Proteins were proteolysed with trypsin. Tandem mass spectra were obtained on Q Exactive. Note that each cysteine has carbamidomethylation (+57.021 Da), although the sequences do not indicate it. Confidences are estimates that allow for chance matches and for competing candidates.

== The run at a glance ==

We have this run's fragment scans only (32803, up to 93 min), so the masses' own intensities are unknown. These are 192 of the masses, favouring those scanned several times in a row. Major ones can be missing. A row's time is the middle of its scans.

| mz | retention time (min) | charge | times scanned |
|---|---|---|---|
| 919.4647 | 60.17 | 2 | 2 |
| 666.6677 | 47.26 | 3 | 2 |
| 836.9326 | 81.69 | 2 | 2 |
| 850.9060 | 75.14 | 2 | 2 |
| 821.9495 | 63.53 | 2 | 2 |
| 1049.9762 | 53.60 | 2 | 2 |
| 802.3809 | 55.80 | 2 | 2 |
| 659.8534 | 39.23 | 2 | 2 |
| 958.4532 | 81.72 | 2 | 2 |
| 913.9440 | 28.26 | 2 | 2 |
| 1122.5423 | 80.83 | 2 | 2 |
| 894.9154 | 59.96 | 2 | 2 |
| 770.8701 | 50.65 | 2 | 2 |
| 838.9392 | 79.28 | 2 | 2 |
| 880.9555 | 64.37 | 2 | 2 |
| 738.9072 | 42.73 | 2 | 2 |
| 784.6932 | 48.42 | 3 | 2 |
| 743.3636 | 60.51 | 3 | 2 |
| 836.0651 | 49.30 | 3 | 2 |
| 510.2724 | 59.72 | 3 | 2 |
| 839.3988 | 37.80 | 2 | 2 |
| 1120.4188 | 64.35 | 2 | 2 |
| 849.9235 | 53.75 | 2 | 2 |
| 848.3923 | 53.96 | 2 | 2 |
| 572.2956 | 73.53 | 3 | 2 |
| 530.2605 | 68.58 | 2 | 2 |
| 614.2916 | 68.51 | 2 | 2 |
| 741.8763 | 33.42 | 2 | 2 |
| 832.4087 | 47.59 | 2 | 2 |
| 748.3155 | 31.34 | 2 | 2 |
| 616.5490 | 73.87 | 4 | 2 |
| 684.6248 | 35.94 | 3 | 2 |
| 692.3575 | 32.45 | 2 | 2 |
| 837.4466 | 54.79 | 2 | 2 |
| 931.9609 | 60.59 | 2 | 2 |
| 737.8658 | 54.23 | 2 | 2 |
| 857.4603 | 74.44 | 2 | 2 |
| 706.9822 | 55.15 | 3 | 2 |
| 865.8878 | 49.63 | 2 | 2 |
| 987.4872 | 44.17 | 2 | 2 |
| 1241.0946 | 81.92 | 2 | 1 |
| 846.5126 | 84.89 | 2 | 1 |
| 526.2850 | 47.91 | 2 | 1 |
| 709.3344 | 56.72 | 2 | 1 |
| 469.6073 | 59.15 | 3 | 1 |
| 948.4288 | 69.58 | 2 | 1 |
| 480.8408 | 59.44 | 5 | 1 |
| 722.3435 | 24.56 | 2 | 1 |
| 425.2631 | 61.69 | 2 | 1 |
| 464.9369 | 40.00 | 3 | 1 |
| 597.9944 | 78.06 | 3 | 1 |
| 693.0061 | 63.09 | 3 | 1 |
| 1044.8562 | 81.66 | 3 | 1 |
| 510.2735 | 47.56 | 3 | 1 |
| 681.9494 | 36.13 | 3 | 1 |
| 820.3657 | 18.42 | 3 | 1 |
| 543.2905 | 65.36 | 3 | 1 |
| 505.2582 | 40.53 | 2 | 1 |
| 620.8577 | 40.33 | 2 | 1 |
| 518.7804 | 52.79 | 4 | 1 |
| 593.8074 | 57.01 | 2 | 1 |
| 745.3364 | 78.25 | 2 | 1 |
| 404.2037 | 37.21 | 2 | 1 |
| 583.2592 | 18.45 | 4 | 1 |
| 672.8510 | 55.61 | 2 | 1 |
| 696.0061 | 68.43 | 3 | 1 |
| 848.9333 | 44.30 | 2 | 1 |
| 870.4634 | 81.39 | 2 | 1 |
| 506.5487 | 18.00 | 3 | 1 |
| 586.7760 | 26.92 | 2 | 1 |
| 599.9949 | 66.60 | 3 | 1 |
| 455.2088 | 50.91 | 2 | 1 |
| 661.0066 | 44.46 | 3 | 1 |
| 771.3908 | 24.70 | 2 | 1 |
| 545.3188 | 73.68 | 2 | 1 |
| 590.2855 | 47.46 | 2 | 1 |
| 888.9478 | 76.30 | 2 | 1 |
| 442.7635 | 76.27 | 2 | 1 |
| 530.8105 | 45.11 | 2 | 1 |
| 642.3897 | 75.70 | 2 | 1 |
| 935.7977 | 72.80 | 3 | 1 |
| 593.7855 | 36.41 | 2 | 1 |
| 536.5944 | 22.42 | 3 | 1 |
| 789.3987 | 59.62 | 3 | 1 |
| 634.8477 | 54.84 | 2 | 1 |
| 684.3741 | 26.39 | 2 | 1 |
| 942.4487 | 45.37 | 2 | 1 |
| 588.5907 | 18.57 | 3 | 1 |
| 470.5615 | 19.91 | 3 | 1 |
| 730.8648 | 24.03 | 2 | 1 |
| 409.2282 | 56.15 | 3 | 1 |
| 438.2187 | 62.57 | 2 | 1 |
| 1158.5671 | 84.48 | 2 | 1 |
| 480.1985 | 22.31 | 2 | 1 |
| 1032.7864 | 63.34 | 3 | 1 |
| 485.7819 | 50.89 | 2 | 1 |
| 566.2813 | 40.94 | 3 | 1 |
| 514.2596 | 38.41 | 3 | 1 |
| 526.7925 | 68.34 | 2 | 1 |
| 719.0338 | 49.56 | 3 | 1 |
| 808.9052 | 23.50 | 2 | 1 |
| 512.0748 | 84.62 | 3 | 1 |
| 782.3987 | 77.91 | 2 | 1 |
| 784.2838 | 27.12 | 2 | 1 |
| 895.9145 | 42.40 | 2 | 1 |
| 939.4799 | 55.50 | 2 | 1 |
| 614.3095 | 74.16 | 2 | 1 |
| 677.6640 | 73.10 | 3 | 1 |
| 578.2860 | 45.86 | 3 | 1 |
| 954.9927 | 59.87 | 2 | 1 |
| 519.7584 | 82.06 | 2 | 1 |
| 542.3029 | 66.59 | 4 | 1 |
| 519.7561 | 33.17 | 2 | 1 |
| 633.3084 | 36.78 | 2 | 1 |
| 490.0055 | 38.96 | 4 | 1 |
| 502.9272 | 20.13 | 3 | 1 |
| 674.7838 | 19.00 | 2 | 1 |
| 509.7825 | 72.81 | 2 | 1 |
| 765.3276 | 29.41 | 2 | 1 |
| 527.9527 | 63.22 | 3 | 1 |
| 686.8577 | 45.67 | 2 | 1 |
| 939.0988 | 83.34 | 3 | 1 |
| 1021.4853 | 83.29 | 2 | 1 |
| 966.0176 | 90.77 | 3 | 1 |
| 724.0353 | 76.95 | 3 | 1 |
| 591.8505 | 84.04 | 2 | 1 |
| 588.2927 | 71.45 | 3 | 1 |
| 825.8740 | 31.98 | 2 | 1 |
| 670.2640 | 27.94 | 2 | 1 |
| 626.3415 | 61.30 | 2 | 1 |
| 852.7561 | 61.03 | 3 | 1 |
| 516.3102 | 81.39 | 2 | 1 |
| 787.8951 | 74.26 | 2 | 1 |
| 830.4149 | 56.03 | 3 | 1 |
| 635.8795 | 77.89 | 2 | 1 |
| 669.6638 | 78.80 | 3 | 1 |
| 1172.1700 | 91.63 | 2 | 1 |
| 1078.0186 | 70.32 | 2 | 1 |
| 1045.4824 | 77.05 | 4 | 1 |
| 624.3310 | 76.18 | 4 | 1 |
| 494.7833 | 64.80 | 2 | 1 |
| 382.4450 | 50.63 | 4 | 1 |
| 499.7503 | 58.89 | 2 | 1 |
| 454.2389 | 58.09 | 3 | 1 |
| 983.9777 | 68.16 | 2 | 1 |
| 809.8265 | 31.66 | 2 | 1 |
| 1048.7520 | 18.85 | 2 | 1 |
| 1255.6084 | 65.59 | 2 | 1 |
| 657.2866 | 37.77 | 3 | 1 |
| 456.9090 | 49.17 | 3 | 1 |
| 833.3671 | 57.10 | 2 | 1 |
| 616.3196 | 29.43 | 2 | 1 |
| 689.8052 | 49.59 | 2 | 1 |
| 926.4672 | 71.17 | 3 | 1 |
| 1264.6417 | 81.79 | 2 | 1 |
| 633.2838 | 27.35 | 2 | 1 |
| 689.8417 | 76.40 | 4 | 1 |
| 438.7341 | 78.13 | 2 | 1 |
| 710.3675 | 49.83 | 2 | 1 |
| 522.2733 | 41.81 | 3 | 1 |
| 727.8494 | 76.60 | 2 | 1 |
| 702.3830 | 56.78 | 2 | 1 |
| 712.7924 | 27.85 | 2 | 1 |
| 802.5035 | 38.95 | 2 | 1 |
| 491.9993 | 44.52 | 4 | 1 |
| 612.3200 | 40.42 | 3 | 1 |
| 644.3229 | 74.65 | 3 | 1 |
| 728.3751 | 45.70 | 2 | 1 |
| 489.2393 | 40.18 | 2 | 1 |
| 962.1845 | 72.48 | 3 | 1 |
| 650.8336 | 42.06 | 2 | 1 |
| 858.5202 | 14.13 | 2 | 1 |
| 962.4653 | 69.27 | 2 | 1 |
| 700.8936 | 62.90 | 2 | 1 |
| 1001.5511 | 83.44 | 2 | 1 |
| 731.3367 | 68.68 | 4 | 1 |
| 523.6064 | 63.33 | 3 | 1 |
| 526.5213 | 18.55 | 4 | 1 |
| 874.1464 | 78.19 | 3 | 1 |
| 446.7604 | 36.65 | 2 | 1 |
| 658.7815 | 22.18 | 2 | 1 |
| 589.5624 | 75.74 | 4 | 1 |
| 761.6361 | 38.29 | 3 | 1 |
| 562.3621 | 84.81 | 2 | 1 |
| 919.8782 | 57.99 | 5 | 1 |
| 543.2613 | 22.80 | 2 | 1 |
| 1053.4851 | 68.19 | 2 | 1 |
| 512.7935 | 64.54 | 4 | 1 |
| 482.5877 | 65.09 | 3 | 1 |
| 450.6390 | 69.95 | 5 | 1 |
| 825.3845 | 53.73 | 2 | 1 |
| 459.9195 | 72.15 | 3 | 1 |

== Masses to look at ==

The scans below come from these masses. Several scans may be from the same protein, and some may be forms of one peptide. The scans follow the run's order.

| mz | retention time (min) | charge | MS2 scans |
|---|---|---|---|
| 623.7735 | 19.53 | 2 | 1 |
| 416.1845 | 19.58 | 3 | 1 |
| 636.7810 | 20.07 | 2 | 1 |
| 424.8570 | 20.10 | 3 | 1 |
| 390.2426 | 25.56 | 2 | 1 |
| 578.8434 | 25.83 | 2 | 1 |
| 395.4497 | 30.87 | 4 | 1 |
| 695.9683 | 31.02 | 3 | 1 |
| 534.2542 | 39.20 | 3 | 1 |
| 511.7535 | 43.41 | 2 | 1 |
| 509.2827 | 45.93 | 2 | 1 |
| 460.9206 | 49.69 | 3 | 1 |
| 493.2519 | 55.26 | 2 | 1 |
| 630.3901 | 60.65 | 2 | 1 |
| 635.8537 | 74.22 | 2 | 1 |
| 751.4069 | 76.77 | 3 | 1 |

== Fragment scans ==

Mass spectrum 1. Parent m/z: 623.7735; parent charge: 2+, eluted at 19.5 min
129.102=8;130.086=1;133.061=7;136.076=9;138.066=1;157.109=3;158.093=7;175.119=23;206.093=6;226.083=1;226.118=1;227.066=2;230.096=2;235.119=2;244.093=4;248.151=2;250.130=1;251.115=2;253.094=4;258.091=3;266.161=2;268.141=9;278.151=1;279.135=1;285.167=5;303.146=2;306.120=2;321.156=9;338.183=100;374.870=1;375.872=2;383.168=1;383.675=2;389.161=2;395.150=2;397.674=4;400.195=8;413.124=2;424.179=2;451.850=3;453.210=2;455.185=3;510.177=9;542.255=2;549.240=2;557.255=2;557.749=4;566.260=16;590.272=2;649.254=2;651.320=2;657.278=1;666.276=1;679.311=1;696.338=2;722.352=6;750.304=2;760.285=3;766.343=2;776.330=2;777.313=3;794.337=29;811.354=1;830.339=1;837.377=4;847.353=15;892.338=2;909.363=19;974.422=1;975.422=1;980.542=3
Putative peptide: DQRPCHDYR
ID confidence: very high
Fragment matches:
338.183  y2
794.337  b6
175.119  y1
909.363  b7
566.260  y8++
847.353  y6
136.076  imm(Y)
321.156  y2-NH3
510.177  internal PCHD
400.195  b3
158.093  y1-NH3
285.167  internal QR
244.093  b2
557.749  y8-NH3++
253.094  internal HD
397.674  b6++
777.313  b6-NH3
455.185  b7++
157.109  y1-H2O
258.091  internal PC
590.272  y4
750.304  y5
424.179  y6++
892.338  b7-NH3
542.255  internal QRPC
453.210  y3
557.255  y8-H2O++
227.066  b2-NH3
413.124  internal CHD
776.330  b6-H2O
766.343  a6
389.161  b6-NH3++
230.096  internal PC-CO
395.150  internal PCH
657.278  b5
226.083  b2-H2O
383.168  b3-NH3

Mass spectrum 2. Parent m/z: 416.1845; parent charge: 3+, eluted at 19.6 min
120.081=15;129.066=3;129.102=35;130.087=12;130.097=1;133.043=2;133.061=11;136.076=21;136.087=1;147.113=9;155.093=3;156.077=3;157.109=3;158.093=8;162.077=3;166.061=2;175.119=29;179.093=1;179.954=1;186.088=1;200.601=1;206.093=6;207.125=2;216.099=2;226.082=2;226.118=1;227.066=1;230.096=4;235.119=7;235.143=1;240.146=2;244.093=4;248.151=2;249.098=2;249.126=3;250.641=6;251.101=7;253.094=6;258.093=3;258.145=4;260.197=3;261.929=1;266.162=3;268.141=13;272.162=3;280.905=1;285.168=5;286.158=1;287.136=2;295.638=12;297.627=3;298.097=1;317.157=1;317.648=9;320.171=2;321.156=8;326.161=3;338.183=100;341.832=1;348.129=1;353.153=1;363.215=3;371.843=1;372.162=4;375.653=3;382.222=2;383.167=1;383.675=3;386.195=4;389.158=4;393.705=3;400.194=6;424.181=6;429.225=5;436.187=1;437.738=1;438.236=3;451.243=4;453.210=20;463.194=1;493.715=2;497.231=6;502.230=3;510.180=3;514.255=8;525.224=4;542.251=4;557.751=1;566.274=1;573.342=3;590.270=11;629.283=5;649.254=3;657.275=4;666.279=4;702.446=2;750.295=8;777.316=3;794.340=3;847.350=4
The same neutral mass as scan 1, in a different charge state and at about the same time. Recurring here: that scan's b6, y1, y2, y3, y4, y5, y6 and y6++.
Putative peptide: DQRPCHDYR
ID confidence: very high
Fragment matches:
338.183  y2
175.119  y1
136.076  imm(Y)
453.210  y3
295.638  y4++
590.270  y4
158.093  y1-NH3
750.295  y5
321.156  y2-NH3
400.194  b3
424.181  y6++
253.094  internal HD
285.168  internal QR
629.283  a5
230.096  internal PC-CO
847.350  y6
389.158  b6-NH3++
542.251  internal QRPC
657.275  b5
244.093  b2
502.230  y7++
258.093  internal PC
510.180  internal PCHD
777.316  b6-NH3
249.126  b4++
375.653  y5++
157.109  y1-H2O
794.340  b6
133.043  imm(C(cam))
216.099  a2
493.715  y7-NH3++
382.222  internal QRP
226.082  b2-H2O
320.171  y2-H2O
383.167  b3-NH3
298.097  internal CH
436.187  y3-NH3
227.066  b2-NH3
200.601  b3++
557.751  y8-NH3++

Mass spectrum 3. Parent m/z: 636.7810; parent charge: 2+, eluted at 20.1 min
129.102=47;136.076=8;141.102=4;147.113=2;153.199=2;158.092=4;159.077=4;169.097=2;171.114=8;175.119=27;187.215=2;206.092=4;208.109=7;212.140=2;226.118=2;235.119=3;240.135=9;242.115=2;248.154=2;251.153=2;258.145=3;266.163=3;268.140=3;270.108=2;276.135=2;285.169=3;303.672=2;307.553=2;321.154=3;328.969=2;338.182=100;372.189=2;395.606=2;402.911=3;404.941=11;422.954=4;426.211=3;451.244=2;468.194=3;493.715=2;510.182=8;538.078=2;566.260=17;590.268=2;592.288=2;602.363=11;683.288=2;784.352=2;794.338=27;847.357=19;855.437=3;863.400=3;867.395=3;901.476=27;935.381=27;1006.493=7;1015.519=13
Compared with scan 1, this peptide measures about 26.01 Da heavier. Recurring here: that scan's y1, y2, y4, y6 and y8++. Moved by the same mass, divided by the ion's charge: scan 1's b2 to 270.108, b3 to 426.211, b5 to 683.288, b7 to 935.381, b7++ to 468.194.
Putative peptide: [+26.0157]-DQRPCHDYR
ID confidence: high
Fragment matches:
338.182  y2
935.381  b7
175.119  y1
847.357  y6
566.260  y8++
136.076  imm(Y)
158.092  y1-NH3
468.194  b7++
285.169  internal QR
321.154  y2-NH3
426.211  b3
683.288  b5
270.108  b2
590.268  y4
493.715  y7-NH3++
242.115  a2

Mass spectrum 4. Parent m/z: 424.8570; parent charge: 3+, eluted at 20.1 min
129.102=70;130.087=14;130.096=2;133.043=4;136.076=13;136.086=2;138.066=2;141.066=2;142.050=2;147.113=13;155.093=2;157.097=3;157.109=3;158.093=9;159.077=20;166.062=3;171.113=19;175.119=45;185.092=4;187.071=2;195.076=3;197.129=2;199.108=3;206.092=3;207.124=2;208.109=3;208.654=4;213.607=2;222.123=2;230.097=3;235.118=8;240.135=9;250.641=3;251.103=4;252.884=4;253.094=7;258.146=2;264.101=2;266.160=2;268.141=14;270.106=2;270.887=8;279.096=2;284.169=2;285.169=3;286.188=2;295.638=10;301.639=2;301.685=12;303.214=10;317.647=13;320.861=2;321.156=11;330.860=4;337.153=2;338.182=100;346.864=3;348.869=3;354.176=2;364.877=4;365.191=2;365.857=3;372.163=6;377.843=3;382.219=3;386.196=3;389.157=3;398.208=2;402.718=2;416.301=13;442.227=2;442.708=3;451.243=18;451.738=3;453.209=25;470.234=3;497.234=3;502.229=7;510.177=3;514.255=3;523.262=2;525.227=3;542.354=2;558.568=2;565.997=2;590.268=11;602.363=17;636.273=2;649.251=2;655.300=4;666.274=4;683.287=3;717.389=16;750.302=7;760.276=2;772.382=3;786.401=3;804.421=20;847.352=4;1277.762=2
Same neutral mass as scan 3, in a different charge state and at about the same time. The peaks in common include that scan's b2, b5, y1, y2, y4 and y6.
Putative peptide: [+26.0157]-DQRPCHDYR
ID confidence: high
Fragment matches:
338.182  y2
175.119  y1
453.209  y3
136.076  imm(Y)
590.268  y4
321.156  y2-NH3
295.638  y4++
158.093  y1-NH3
502.229  y7++
750.302  y5
655.300  a5
847.352  y6
133.043  imm(C(cam))
510.177  internal PCHD
683.287  b5
377.843  y8+++
382.219  internal QRP
157.109  y1-H2O
142.050  b1
213.607  b3++
270.106  b2
523.262  b4

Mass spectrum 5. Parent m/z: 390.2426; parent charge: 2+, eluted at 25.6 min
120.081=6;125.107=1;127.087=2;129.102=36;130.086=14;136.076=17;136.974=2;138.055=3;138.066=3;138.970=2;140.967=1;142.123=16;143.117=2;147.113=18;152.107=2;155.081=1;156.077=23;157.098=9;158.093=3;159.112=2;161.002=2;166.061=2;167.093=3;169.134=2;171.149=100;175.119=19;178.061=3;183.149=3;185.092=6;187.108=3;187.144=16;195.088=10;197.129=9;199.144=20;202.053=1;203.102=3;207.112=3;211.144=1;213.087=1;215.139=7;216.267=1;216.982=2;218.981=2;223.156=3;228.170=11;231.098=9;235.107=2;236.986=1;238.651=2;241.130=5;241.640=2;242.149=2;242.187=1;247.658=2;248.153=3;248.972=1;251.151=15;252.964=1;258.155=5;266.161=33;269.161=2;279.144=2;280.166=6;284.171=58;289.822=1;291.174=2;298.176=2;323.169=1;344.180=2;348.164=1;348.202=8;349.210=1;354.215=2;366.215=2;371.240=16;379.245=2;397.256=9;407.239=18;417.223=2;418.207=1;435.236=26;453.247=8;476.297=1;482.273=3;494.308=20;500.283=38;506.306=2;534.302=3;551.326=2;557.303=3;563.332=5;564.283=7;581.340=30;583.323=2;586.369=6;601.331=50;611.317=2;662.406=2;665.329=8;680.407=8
Putative peptide: VVSPLHK
ID confidence: very high
Fragment matches:
171.149  a2
284.171  y2
129.102  y1-H2O
266.161  y2-H2O
581.340  y5
435.236  internal SPLH
199.144  b2
494.308  y4
147.113  y1
130.086  y1-NH3
397.256  y3
348.202  internal PLH
680.407  y6
280.166  internal SPL-H2O
563.332  y5-H2O
247.658  y4++
379.245  y3-H2O
291.174  y5++
298.176  internal SPL
476.297  y4-H2O

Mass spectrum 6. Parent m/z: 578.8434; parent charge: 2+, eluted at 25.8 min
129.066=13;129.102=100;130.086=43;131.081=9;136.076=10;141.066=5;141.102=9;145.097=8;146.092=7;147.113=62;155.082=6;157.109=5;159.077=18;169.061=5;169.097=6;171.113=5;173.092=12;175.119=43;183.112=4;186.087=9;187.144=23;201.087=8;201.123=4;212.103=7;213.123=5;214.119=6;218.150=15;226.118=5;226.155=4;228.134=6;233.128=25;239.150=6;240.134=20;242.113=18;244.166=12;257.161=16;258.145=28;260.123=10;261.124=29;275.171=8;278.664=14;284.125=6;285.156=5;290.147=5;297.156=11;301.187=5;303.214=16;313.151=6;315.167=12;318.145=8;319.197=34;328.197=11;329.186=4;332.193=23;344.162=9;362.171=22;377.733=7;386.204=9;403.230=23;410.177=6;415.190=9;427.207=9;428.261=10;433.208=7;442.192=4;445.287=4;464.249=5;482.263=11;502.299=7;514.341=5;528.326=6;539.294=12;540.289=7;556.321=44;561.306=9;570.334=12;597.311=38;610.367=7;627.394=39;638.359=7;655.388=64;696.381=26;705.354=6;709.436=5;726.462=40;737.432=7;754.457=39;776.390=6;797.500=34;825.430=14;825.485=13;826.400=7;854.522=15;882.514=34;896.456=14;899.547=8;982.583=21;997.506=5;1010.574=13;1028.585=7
Putative peptide: RATVQVVAGQK
ID confidence: very high
Fragment matches:
129.102  y1-H2O
655.388  b6
147.113  y1
556.321  b5
130.086  y1-NH3
726.462  a7
754.457  b7
627.394  a6
882.514  b9
258.145  y2-NH3
332.193  y3
403.230  y4
982.583  a10
257.161  y2-H2O
854.522  a9
278.664  b5++
1010.574  b10
315.167  y3-NH3
539.294  b5-NH3
570.334  precursor-NH3++
328.197  b6++
428.261  b4
386.204  y4-NH3
275.171  y2
377.733  b7++
638.359  b6-NH3
502.299  y5
737.432  b7-NH3
228.134  internal VAG
528.326  a5
301.187  y6++

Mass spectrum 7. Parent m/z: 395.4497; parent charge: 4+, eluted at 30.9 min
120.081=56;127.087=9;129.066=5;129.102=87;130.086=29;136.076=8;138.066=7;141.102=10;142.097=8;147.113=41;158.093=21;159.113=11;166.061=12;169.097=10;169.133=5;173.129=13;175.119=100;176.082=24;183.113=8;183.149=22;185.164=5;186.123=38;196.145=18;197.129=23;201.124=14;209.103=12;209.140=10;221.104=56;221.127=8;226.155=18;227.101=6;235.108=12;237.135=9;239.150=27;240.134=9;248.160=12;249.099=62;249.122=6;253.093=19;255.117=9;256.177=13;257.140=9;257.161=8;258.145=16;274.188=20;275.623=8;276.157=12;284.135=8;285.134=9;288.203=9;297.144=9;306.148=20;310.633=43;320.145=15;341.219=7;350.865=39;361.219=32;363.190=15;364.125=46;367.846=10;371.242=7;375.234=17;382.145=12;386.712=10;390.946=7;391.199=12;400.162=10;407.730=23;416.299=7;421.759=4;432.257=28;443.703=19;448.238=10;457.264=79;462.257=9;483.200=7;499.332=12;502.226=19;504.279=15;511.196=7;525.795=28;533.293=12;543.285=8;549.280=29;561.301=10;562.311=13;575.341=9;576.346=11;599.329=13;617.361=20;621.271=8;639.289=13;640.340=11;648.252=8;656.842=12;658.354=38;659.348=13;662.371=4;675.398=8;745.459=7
Putative peptide: EHDFHVRPEASVR
ID confidence: very high
Fragment matches:
175.119  y1
457.264  y8++
249.099  b2-H2O
120.081  imm(F)
364.125  b3-H2O
350.865  y9+++
658.354  y6
361.219  y3
525.795  y9++
432.257  y4
407.730  y7++
158.093  y1-NH3
274.188  y2
258.145  internal ASV
363.190  y12++++
599.329  y10++
256.177  y2-H2O
656.842  y11++
391.199  precursor-H2O++++ 13C
640.340  y6-H2O
561.301  y5
400.162  internal HDF
240.134  internal ASV-H2O
543.285  y5-H2O
648.252  b5-H2O
257.161  y2-NH3
511.196  b4-H2O
390.946  precursor-H2O++++

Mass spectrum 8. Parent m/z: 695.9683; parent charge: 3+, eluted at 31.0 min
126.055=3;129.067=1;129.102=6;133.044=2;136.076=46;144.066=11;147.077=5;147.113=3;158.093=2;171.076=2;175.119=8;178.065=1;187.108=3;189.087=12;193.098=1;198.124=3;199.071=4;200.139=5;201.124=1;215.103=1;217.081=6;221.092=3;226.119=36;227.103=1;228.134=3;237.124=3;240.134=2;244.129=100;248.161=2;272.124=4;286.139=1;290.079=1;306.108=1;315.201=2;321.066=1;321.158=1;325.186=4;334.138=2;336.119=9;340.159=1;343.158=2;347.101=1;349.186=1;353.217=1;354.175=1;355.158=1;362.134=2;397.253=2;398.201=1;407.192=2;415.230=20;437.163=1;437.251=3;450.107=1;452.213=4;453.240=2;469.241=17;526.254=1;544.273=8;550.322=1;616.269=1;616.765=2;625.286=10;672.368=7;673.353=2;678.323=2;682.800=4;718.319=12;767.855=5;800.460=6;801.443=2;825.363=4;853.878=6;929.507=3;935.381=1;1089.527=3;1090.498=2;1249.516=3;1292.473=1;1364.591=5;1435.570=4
Putative peptide: DTYGDVADCCEKKEPE[+14.0157]R
ID confidence: high
Fragment matches:
136.076  imm(Y)
415.230  y3
189.087  a2
718.319  y11++
625.286  y9++
336.119  internal YGD
175.119  y1
544.273  y4
672.368  y5
217.081  b2
853.878  y14++
800.460  y6
767.855  y12++
1364.591  y10
682.800  y10++
825.363  y13++
272.124  internal GDV
199.071  b2-H2O
929.507  y7
1089.527  y8
362.134  b3-H2O
158.093  y1-NH3
133.044  imm(C(cam))
398.201  y3-NH3
347.101  internal ADC
286.139  internal DVA
437.163  b4

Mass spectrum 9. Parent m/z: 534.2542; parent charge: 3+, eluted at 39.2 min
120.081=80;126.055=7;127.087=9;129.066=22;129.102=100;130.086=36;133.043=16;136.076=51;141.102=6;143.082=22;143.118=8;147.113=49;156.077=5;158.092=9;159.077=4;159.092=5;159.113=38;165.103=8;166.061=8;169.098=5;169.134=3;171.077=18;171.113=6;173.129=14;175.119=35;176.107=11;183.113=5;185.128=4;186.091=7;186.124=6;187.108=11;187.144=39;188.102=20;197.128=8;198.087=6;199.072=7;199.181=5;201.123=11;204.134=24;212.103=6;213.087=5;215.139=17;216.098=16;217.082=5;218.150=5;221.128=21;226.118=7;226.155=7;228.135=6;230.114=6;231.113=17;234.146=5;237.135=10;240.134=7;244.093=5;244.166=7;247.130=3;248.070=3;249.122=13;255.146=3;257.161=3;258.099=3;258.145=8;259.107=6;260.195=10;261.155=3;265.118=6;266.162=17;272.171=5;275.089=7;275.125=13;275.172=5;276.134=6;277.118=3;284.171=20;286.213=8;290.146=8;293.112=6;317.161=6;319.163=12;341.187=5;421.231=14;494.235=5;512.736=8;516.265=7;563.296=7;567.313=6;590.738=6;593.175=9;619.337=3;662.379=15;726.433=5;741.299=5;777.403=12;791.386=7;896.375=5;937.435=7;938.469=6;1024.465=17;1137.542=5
Putative peptide: NTFTLSCDGALHHK
ID confidence: very high
Fragment matches:
129.102  y1-H2O
120.081  imm(F)
147.113  y1
130.086  y1-NH3
188.102  a2
284.171  y2
266.162  y2-H2O
1024.465  y9
216.098  b2
133.043  imm(C(cam))
662.379  y6
421.231  y3
777.403  y7
512.736  y9++
937.435  y8
199.072  b2-NH3
198.087  b2-H2O
244.093  internal DGA
1137.542  y10

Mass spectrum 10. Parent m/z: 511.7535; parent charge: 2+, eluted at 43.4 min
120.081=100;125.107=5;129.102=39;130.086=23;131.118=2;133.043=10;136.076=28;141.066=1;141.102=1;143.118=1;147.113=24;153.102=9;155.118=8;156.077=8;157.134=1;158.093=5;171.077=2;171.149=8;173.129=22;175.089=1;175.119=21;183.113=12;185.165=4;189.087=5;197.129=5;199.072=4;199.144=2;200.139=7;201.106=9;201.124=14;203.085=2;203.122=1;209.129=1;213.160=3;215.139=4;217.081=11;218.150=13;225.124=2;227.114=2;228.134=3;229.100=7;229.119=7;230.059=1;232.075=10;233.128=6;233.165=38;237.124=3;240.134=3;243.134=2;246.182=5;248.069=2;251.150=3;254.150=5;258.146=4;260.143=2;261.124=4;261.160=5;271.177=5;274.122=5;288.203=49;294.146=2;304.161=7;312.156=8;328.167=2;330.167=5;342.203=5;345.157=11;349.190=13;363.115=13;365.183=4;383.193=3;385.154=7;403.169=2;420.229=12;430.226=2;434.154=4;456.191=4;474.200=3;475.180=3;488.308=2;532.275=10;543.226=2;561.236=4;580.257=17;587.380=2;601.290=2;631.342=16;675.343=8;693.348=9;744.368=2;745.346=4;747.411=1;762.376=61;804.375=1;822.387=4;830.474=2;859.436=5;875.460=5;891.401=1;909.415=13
Putative peptide: LSELCAMAK
ID confidence: very high
Fragment matches:
129.102  y1-H2O
147.113  y1
130.086  y1-NH3
173.129  a2
580.257  y5
201.124  b2
363.115  internal CAM
909.415  y8
218.150  y2
349.190  y3
420.229  y4
183.113  b2-H2O
345.157  internal LCA
133.043  imm(C(cam))
693.348  y6
312.156  b3-H2O
385.154  internal ELC-H2O
200.139  y2-H2O
330.167  b3
274.122  internal AMA
822.387  y7
434.154  internal CAMA
474.200  internal ELCA
403.169  internal ELC
804.375  y7-H2O
891.401  y8-H2O

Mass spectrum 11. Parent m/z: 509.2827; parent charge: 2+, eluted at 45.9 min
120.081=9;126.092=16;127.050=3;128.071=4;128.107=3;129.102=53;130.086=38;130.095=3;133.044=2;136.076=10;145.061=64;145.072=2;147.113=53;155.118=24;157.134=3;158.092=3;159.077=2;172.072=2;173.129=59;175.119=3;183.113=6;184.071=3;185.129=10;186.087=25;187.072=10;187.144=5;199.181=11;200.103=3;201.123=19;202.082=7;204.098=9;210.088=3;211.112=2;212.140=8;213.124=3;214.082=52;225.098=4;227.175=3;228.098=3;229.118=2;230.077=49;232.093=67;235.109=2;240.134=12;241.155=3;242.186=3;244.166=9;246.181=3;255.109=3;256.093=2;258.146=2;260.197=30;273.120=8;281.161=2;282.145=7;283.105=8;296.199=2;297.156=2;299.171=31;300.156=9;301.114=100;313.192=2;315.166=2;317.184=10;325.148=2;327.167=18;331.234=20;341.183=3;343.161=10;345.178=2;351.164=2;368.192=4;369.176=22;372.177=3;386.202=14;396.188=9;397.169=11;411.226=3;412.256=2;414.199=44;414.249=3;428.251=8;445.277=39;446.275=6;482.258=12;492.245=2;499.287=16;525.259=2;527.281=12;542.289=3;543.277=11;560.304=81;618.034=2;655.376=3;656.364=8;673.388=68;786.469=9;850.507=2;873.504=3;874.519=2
Putative peptide: SGSLLN[+0.9840]NAIK
ID confidence: very high
Fragment matches:
301.114  internal N[+0.9840]NA
560.304  y5
673.388  y6
232.093  b3
145.061  b2
173.129  internal SL-CO
147.113  y1
129.102  y1-H2O
214.082  b3-H2O
230.077  internal N[+0.9840]N
414.199  internal LN[+0.9840]NA
445.277  y4
130.086  y1-NH3
299.171  internal NAI
260.197  y2
186.087  internal NA
331.234  y3
201.123  internal SL
327.167  b4-H2O
240.134  internal GSL-H2O
199.181  internal LL-CO
543.277  y5-NH3
317.184  a4
343.161  internal LN[+0.9840]N
185.129  internal AI
204.098  a3
786.469  y7
656.364  y6-NH3
428.251  y4-NH3
202.082  internal N[+0.9840]N-CO
183.113  internal SL-H2O
873.504  y8
242.186  y2-H2O
158.092  internal NA-CO
157.134  internal AI-CO
227.175  internal LL
127.050  b2-H2O
345.178  b4
258.146  internal GSL
229.118  internal LN[+0.9840]

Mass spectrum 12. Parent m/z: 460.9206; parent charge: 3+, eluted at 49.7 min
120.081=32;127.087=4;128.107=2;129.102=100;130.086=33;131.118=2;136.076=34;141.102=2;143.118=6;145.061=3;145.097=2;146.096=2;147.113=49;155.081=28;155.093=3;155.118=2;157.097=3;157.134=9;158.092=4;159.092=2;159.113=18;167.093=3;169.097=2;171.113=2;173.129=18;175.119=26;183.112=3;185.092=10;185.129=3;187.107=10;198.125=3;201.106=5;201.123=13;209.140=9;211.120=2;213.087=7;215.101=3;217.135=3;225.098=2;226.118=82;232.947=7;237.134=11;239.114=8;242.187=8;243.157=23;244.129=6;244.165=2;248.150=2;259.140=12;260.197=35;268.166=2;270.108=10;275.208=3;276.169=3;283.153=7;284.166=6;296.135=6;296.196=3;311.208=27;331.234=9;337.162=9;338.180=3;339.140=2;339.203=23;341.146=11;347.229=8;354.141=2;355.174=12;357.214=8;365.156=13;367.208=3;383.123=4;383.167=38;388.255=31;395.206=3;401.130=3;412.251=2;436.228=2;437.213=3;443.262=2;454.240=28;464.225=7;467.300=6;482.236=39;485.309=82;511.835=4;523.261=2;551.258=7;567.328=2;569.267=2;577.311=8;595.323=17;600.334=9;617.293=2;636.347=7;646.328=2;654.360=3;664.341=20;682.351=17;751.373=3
Putative peptide: SGTHVLSVDPGALK
ID confidence: very high
Fragment matches:
129.102  y1-H2O
226.118  internal PGA
485.309  y5
147.113  y1
482.236  b5
383.167  b4
260.197  y2
130.086  y1-NH3
388.255  y4
454.240  a5
243.157  y5++
339.203  internal PGAL
664.341  b7-H2O
595.323  b6
682.351  b7
365.156  b4-H2O
355.174  a4
341.146  internal DPGA
270.108  internal DPG
600.334  y6
331.234  y3
242.187  y2-H2O
577.311  b6-H2O
464.225  b5-H2O
296.135  internal GTH
395.206  internal GTHV
338.180  internal THV
654.360  a7
145.061  b2
567.328  a6

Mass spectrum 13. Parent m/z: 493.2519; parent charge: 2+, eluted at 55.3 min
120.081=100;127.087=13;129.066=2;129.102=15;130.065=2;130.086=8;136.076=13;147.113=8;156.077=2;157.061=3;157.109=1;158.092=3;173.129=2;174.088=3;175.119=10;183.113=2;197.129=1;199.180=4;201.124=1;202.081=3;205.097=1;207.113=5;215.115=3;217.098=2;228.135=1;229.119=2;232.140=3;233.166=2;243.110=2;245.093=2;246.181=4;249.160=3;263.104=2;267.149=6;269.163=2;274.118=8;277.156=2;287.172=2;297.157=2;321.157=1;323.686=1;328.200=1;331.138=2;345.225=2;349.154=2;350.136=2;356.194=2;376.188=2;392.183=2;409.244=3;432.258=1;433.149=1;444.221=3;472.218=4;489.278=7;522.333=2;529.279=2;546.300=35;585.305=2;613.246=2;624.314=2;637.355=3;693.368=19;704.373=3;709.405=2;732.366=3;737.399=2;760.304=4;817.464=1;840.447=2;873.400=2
Putative peptide: GSFFGGSIGR selected as M+1
ID confidence: high
From: TPM domain-containing protein (TDE_0956, Q73P43)
Fragment matches:
120.081  imm(F)
546.300  y6
693.368  y7
175.119  y1
274.118  b3-H2O
489.278  y5
158.092  y1-NH3
215.115  y2-NH3
202.081  internal GGS
232.140  y2
529.279  y6-NH3
173.129  internal SI-CO
345.225  y3
183.113  internal SI-H2O
349.154  internal FGGS
201.124  internal SI
157.109  y1-H2O
328.200  y3-NH3
432.258  y4
205.097  internal FG

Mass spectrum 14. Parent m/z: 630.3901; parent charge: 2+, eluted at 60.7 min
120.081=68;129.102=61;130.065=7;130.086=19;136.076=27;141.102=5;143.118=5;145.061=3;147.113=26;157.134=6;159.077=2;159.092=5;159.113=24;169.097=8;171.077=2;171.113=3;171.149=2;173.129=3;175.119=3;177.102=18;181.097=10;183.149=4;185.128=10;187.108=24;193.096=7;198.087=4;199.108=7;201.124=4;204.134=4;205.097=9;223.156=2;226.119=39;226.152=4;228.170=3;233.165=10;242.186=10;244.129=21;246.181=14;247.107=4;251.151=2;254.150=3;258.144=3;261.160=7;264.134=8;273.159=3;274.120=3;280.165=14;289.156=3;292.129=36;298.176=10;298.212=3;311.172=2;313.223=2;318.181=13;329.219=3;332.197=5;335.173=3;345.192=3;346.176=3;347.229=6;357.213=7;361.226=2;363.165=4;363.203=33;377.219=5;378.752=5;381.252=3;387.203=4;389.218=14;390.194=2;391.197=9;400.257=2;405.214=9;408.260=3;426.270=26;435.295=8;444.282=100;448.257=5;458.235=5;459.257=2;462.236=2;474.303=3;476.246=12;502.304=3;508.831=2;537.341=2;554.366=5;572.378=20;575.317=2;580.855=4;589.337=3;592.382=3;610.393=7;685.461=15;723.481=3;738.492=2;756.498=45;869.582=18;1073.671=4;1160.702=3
Putative peptide: VSGFIALKPTVK
ID confidence: very high
Fragment matches:
444.282  y4
120.081  imm(F)
129.102  y1-H2O
756.498  y7
226.119  b3-H2O
292.129  internal SGF
363.203  a4
426.270  y4-H2O
147.113  y1
187.108  b2
159.113  a2
244.129  b3
572.378  y5
130.086  y1-NH3
177.102  internal GF-CO
869.582  y8
685.461  y6
280.165  internal PTV-H2O
246.181  y2
389.218  internal GFIA
318.181  internal GFI
298.176  internal PTV
242.186  internal LK
233.165  internal FI-CO
185.128  internal IA
181.097  internal PT-H2O
405.214  internal SGFI
391.197  b4
205.097  internal GF
169.097  b2-H2O
435.295  y8++
199.108  internal PT
261.160  internal FI
157.134  internal IA-CO
347.229  y3
378.752  y7++
332.197  internal FIA
554.366  y5-H2O
580.855  y11++
1073.671  y10
201.124  internal TV
329.219  y3-H2O
228.170  y2-H2O
274.120  internal SGF-H2O
1160.702  y11
145.061  internal SG
173.129  internal TV-CO
171.113  internal PT-CO
298.212  internal IAL
313.223  internal ALK
575.317  b6
508.831  y9++
738.492  y7-H2O
537.341  y10++

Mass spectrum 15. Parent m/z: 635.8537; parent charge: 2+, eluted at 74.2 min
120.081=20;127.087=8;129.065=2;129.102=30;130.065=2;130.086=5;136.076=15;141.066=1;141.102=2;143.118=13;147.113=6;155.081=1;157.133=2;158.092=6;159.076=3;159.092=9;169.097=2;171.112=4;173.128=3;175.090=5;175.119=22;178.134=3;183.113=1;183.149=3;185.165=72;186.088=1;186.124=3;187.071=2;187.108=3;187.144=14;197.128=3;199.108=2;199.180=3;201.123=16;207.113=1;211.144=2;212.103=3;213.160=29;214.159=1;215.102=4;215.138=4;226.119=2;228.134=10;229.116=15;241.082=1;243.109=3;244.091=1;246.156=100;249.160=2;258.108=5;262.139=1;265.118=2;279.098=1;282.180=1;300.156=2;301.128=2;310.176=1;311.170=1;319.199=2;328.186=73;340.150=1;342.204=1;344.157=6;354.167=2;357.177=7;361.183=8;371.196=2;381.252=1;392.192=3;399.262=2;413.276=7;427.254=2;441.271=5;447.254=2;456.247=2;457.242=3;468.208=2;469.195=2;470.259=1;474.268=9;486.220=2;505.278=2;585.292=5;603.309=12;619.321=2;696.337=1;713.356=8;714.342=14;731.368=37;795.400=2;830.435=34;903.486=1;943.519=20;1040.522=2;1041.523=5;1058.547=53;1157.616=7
Putative peptide: IVDLVQELDAR
ID confidence: very high
Fragment matches:
246.156  y2
328.186  b3
185.165  a2
1058.547  y9
731.368  y6
830.435  y7
213.160  b2
175.119  y1
943.519  y8
201.123  internal DL-CO
229.116  internal DL
714.342  y6-NH3
603.309  y5
228.134  internal VQ
474.268  y4
713.356  y6-H2O
361.183  y3
1157.616  y10
413.276  a4
357.177  internal VQE
158.092  y1-NH3
344.157  y3-NH3
258.108  internal QE
1041.523  y9-NH3
441.271  b4
215.102  internal VD
457.242  y4-NH3
159.076  internal DA-CO
187.108  internal VD-CO
486.220  internal QELD
427.254  internal VDLV
456.247  internal DLVQ
187.071  internal DA
300.156  internal LDA
310.176  b3-H2O
470.259  internal LVQE

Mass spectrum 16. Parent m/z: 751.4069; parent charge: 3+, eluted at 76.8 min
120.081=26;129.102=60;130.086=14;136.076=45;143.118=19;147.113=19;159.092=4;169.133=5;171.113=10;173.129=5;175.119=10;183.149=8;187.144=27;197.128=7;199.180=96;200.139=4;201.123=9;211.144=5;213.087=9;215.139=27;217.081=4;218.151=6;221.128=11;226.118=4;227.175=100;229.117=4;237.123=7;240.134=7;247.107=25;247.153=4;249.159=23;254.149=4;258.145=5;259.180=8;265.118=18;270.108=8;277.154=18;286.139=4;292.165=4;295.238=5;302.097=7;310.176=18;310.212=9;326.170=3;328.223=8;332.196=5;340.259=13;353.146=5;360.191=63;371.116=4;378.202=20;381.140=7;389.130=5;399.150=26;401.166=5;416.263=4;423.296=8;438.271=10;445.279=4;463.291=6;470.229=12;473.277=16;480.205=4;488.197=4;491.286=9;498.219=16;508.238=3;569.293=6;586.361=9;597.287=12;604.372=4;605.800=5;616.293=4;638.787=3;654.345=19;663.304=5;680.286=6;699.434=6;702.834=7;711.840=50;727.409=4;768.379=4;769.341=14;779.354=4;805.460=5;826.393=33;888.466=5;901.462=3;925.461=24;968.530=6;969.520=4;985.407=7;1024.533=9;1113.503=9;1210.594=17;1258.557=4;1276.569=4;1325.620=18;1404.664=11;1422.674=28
Putative peptide: LLIYTILPDGEVVGDSEKYK
ID confidence: very high
Fragment matches:
227.175  b2
199.180  a2
360.191  internal IYT-H2O
129.102  y1-H2O
711.840  y13++
136.076  imm(Y)
826.393  y7
1422.674  y13
215.139  internal TI
187.144  internal TI-CO
399.150  internal PDGE
247.107  internal YT-H2O
925.461  y8
249.159  internal IY-CO
378.202  internal IYT
147.113  y1
654.345  y5
265.118  internal YT
277.154  internal IY
310.176  y2
1325.620  y12
1210.594  y11
498.219  internal PDGEV
130.086  y1-NH3
340.259  b3
597.287  y11-NH3++
1404.664  y13-H2O
438.271  y3
213.087  internal PD
1024.533  y9
586.361  b5-H2O
491.286  internal LIYT
201.123  internal EV-CO
310.212  internal TIL-H2O
328.223  internal TIL
183.149  internal LP-CO
270.108  internal PDG
702.834  y13-H2O++
237.123  internal YT-CO
302.097  internal DGE
240.134  internal EK-H2O
197.128  internal TI-H2O
389.130  internal GDSE
258.145  internal EK
605.800  y11++
401.166  internal DGEV
211.144  internal LP
768.379  y14++
286.139  internal GEV
292.165  y2-H2O
217.081  internal SE
604.372  b5
229.117  internal EV
508.238  internal SEKY
326.170  internal LPD

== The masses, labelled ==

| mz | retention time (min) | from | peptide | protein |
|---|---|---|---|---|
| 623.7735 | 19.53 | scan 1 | DQRPCHDYR | - |
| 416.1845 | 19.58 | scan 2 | DQRPCHDYR | - |
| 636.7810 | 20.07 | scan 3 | [+26.0157]-DQRPCHDYR | - |
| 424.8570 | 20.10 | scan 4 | [+26.0157]-DQRPCHDYR | - |
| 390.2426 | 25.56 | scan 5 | VVSPLHK | - |
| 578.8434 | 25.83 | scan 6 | RATVQVVAGQK | - |
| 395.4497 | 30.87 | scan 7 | EHDFHVRPEASVR | - |
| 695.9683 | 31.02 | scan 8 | DTYGDVADCCEKKEPE[+14.0157]R | - |
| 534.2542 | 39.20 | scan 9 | NTFTLSCDGALHHK | - |
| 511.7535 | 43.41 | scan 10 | LSELCAMAK | - |
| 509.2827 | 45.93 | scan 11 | SGSLLN[+0.9840]NAIK | - |
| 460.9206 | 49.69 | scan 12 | SGTHVLSVDPGALK | - |
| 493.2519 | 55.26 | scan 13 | GSFFGGSIGR selected as M+1 | TPM domain-containing protein (Q73P43) |
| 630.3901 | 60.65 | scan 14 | VSGFIALKPTVK | - |
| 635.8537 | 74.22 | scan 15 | IVDLVQELDAR | - |
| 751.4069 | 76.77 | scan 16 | LLIYTILPDGEVVGDSEKYK | - |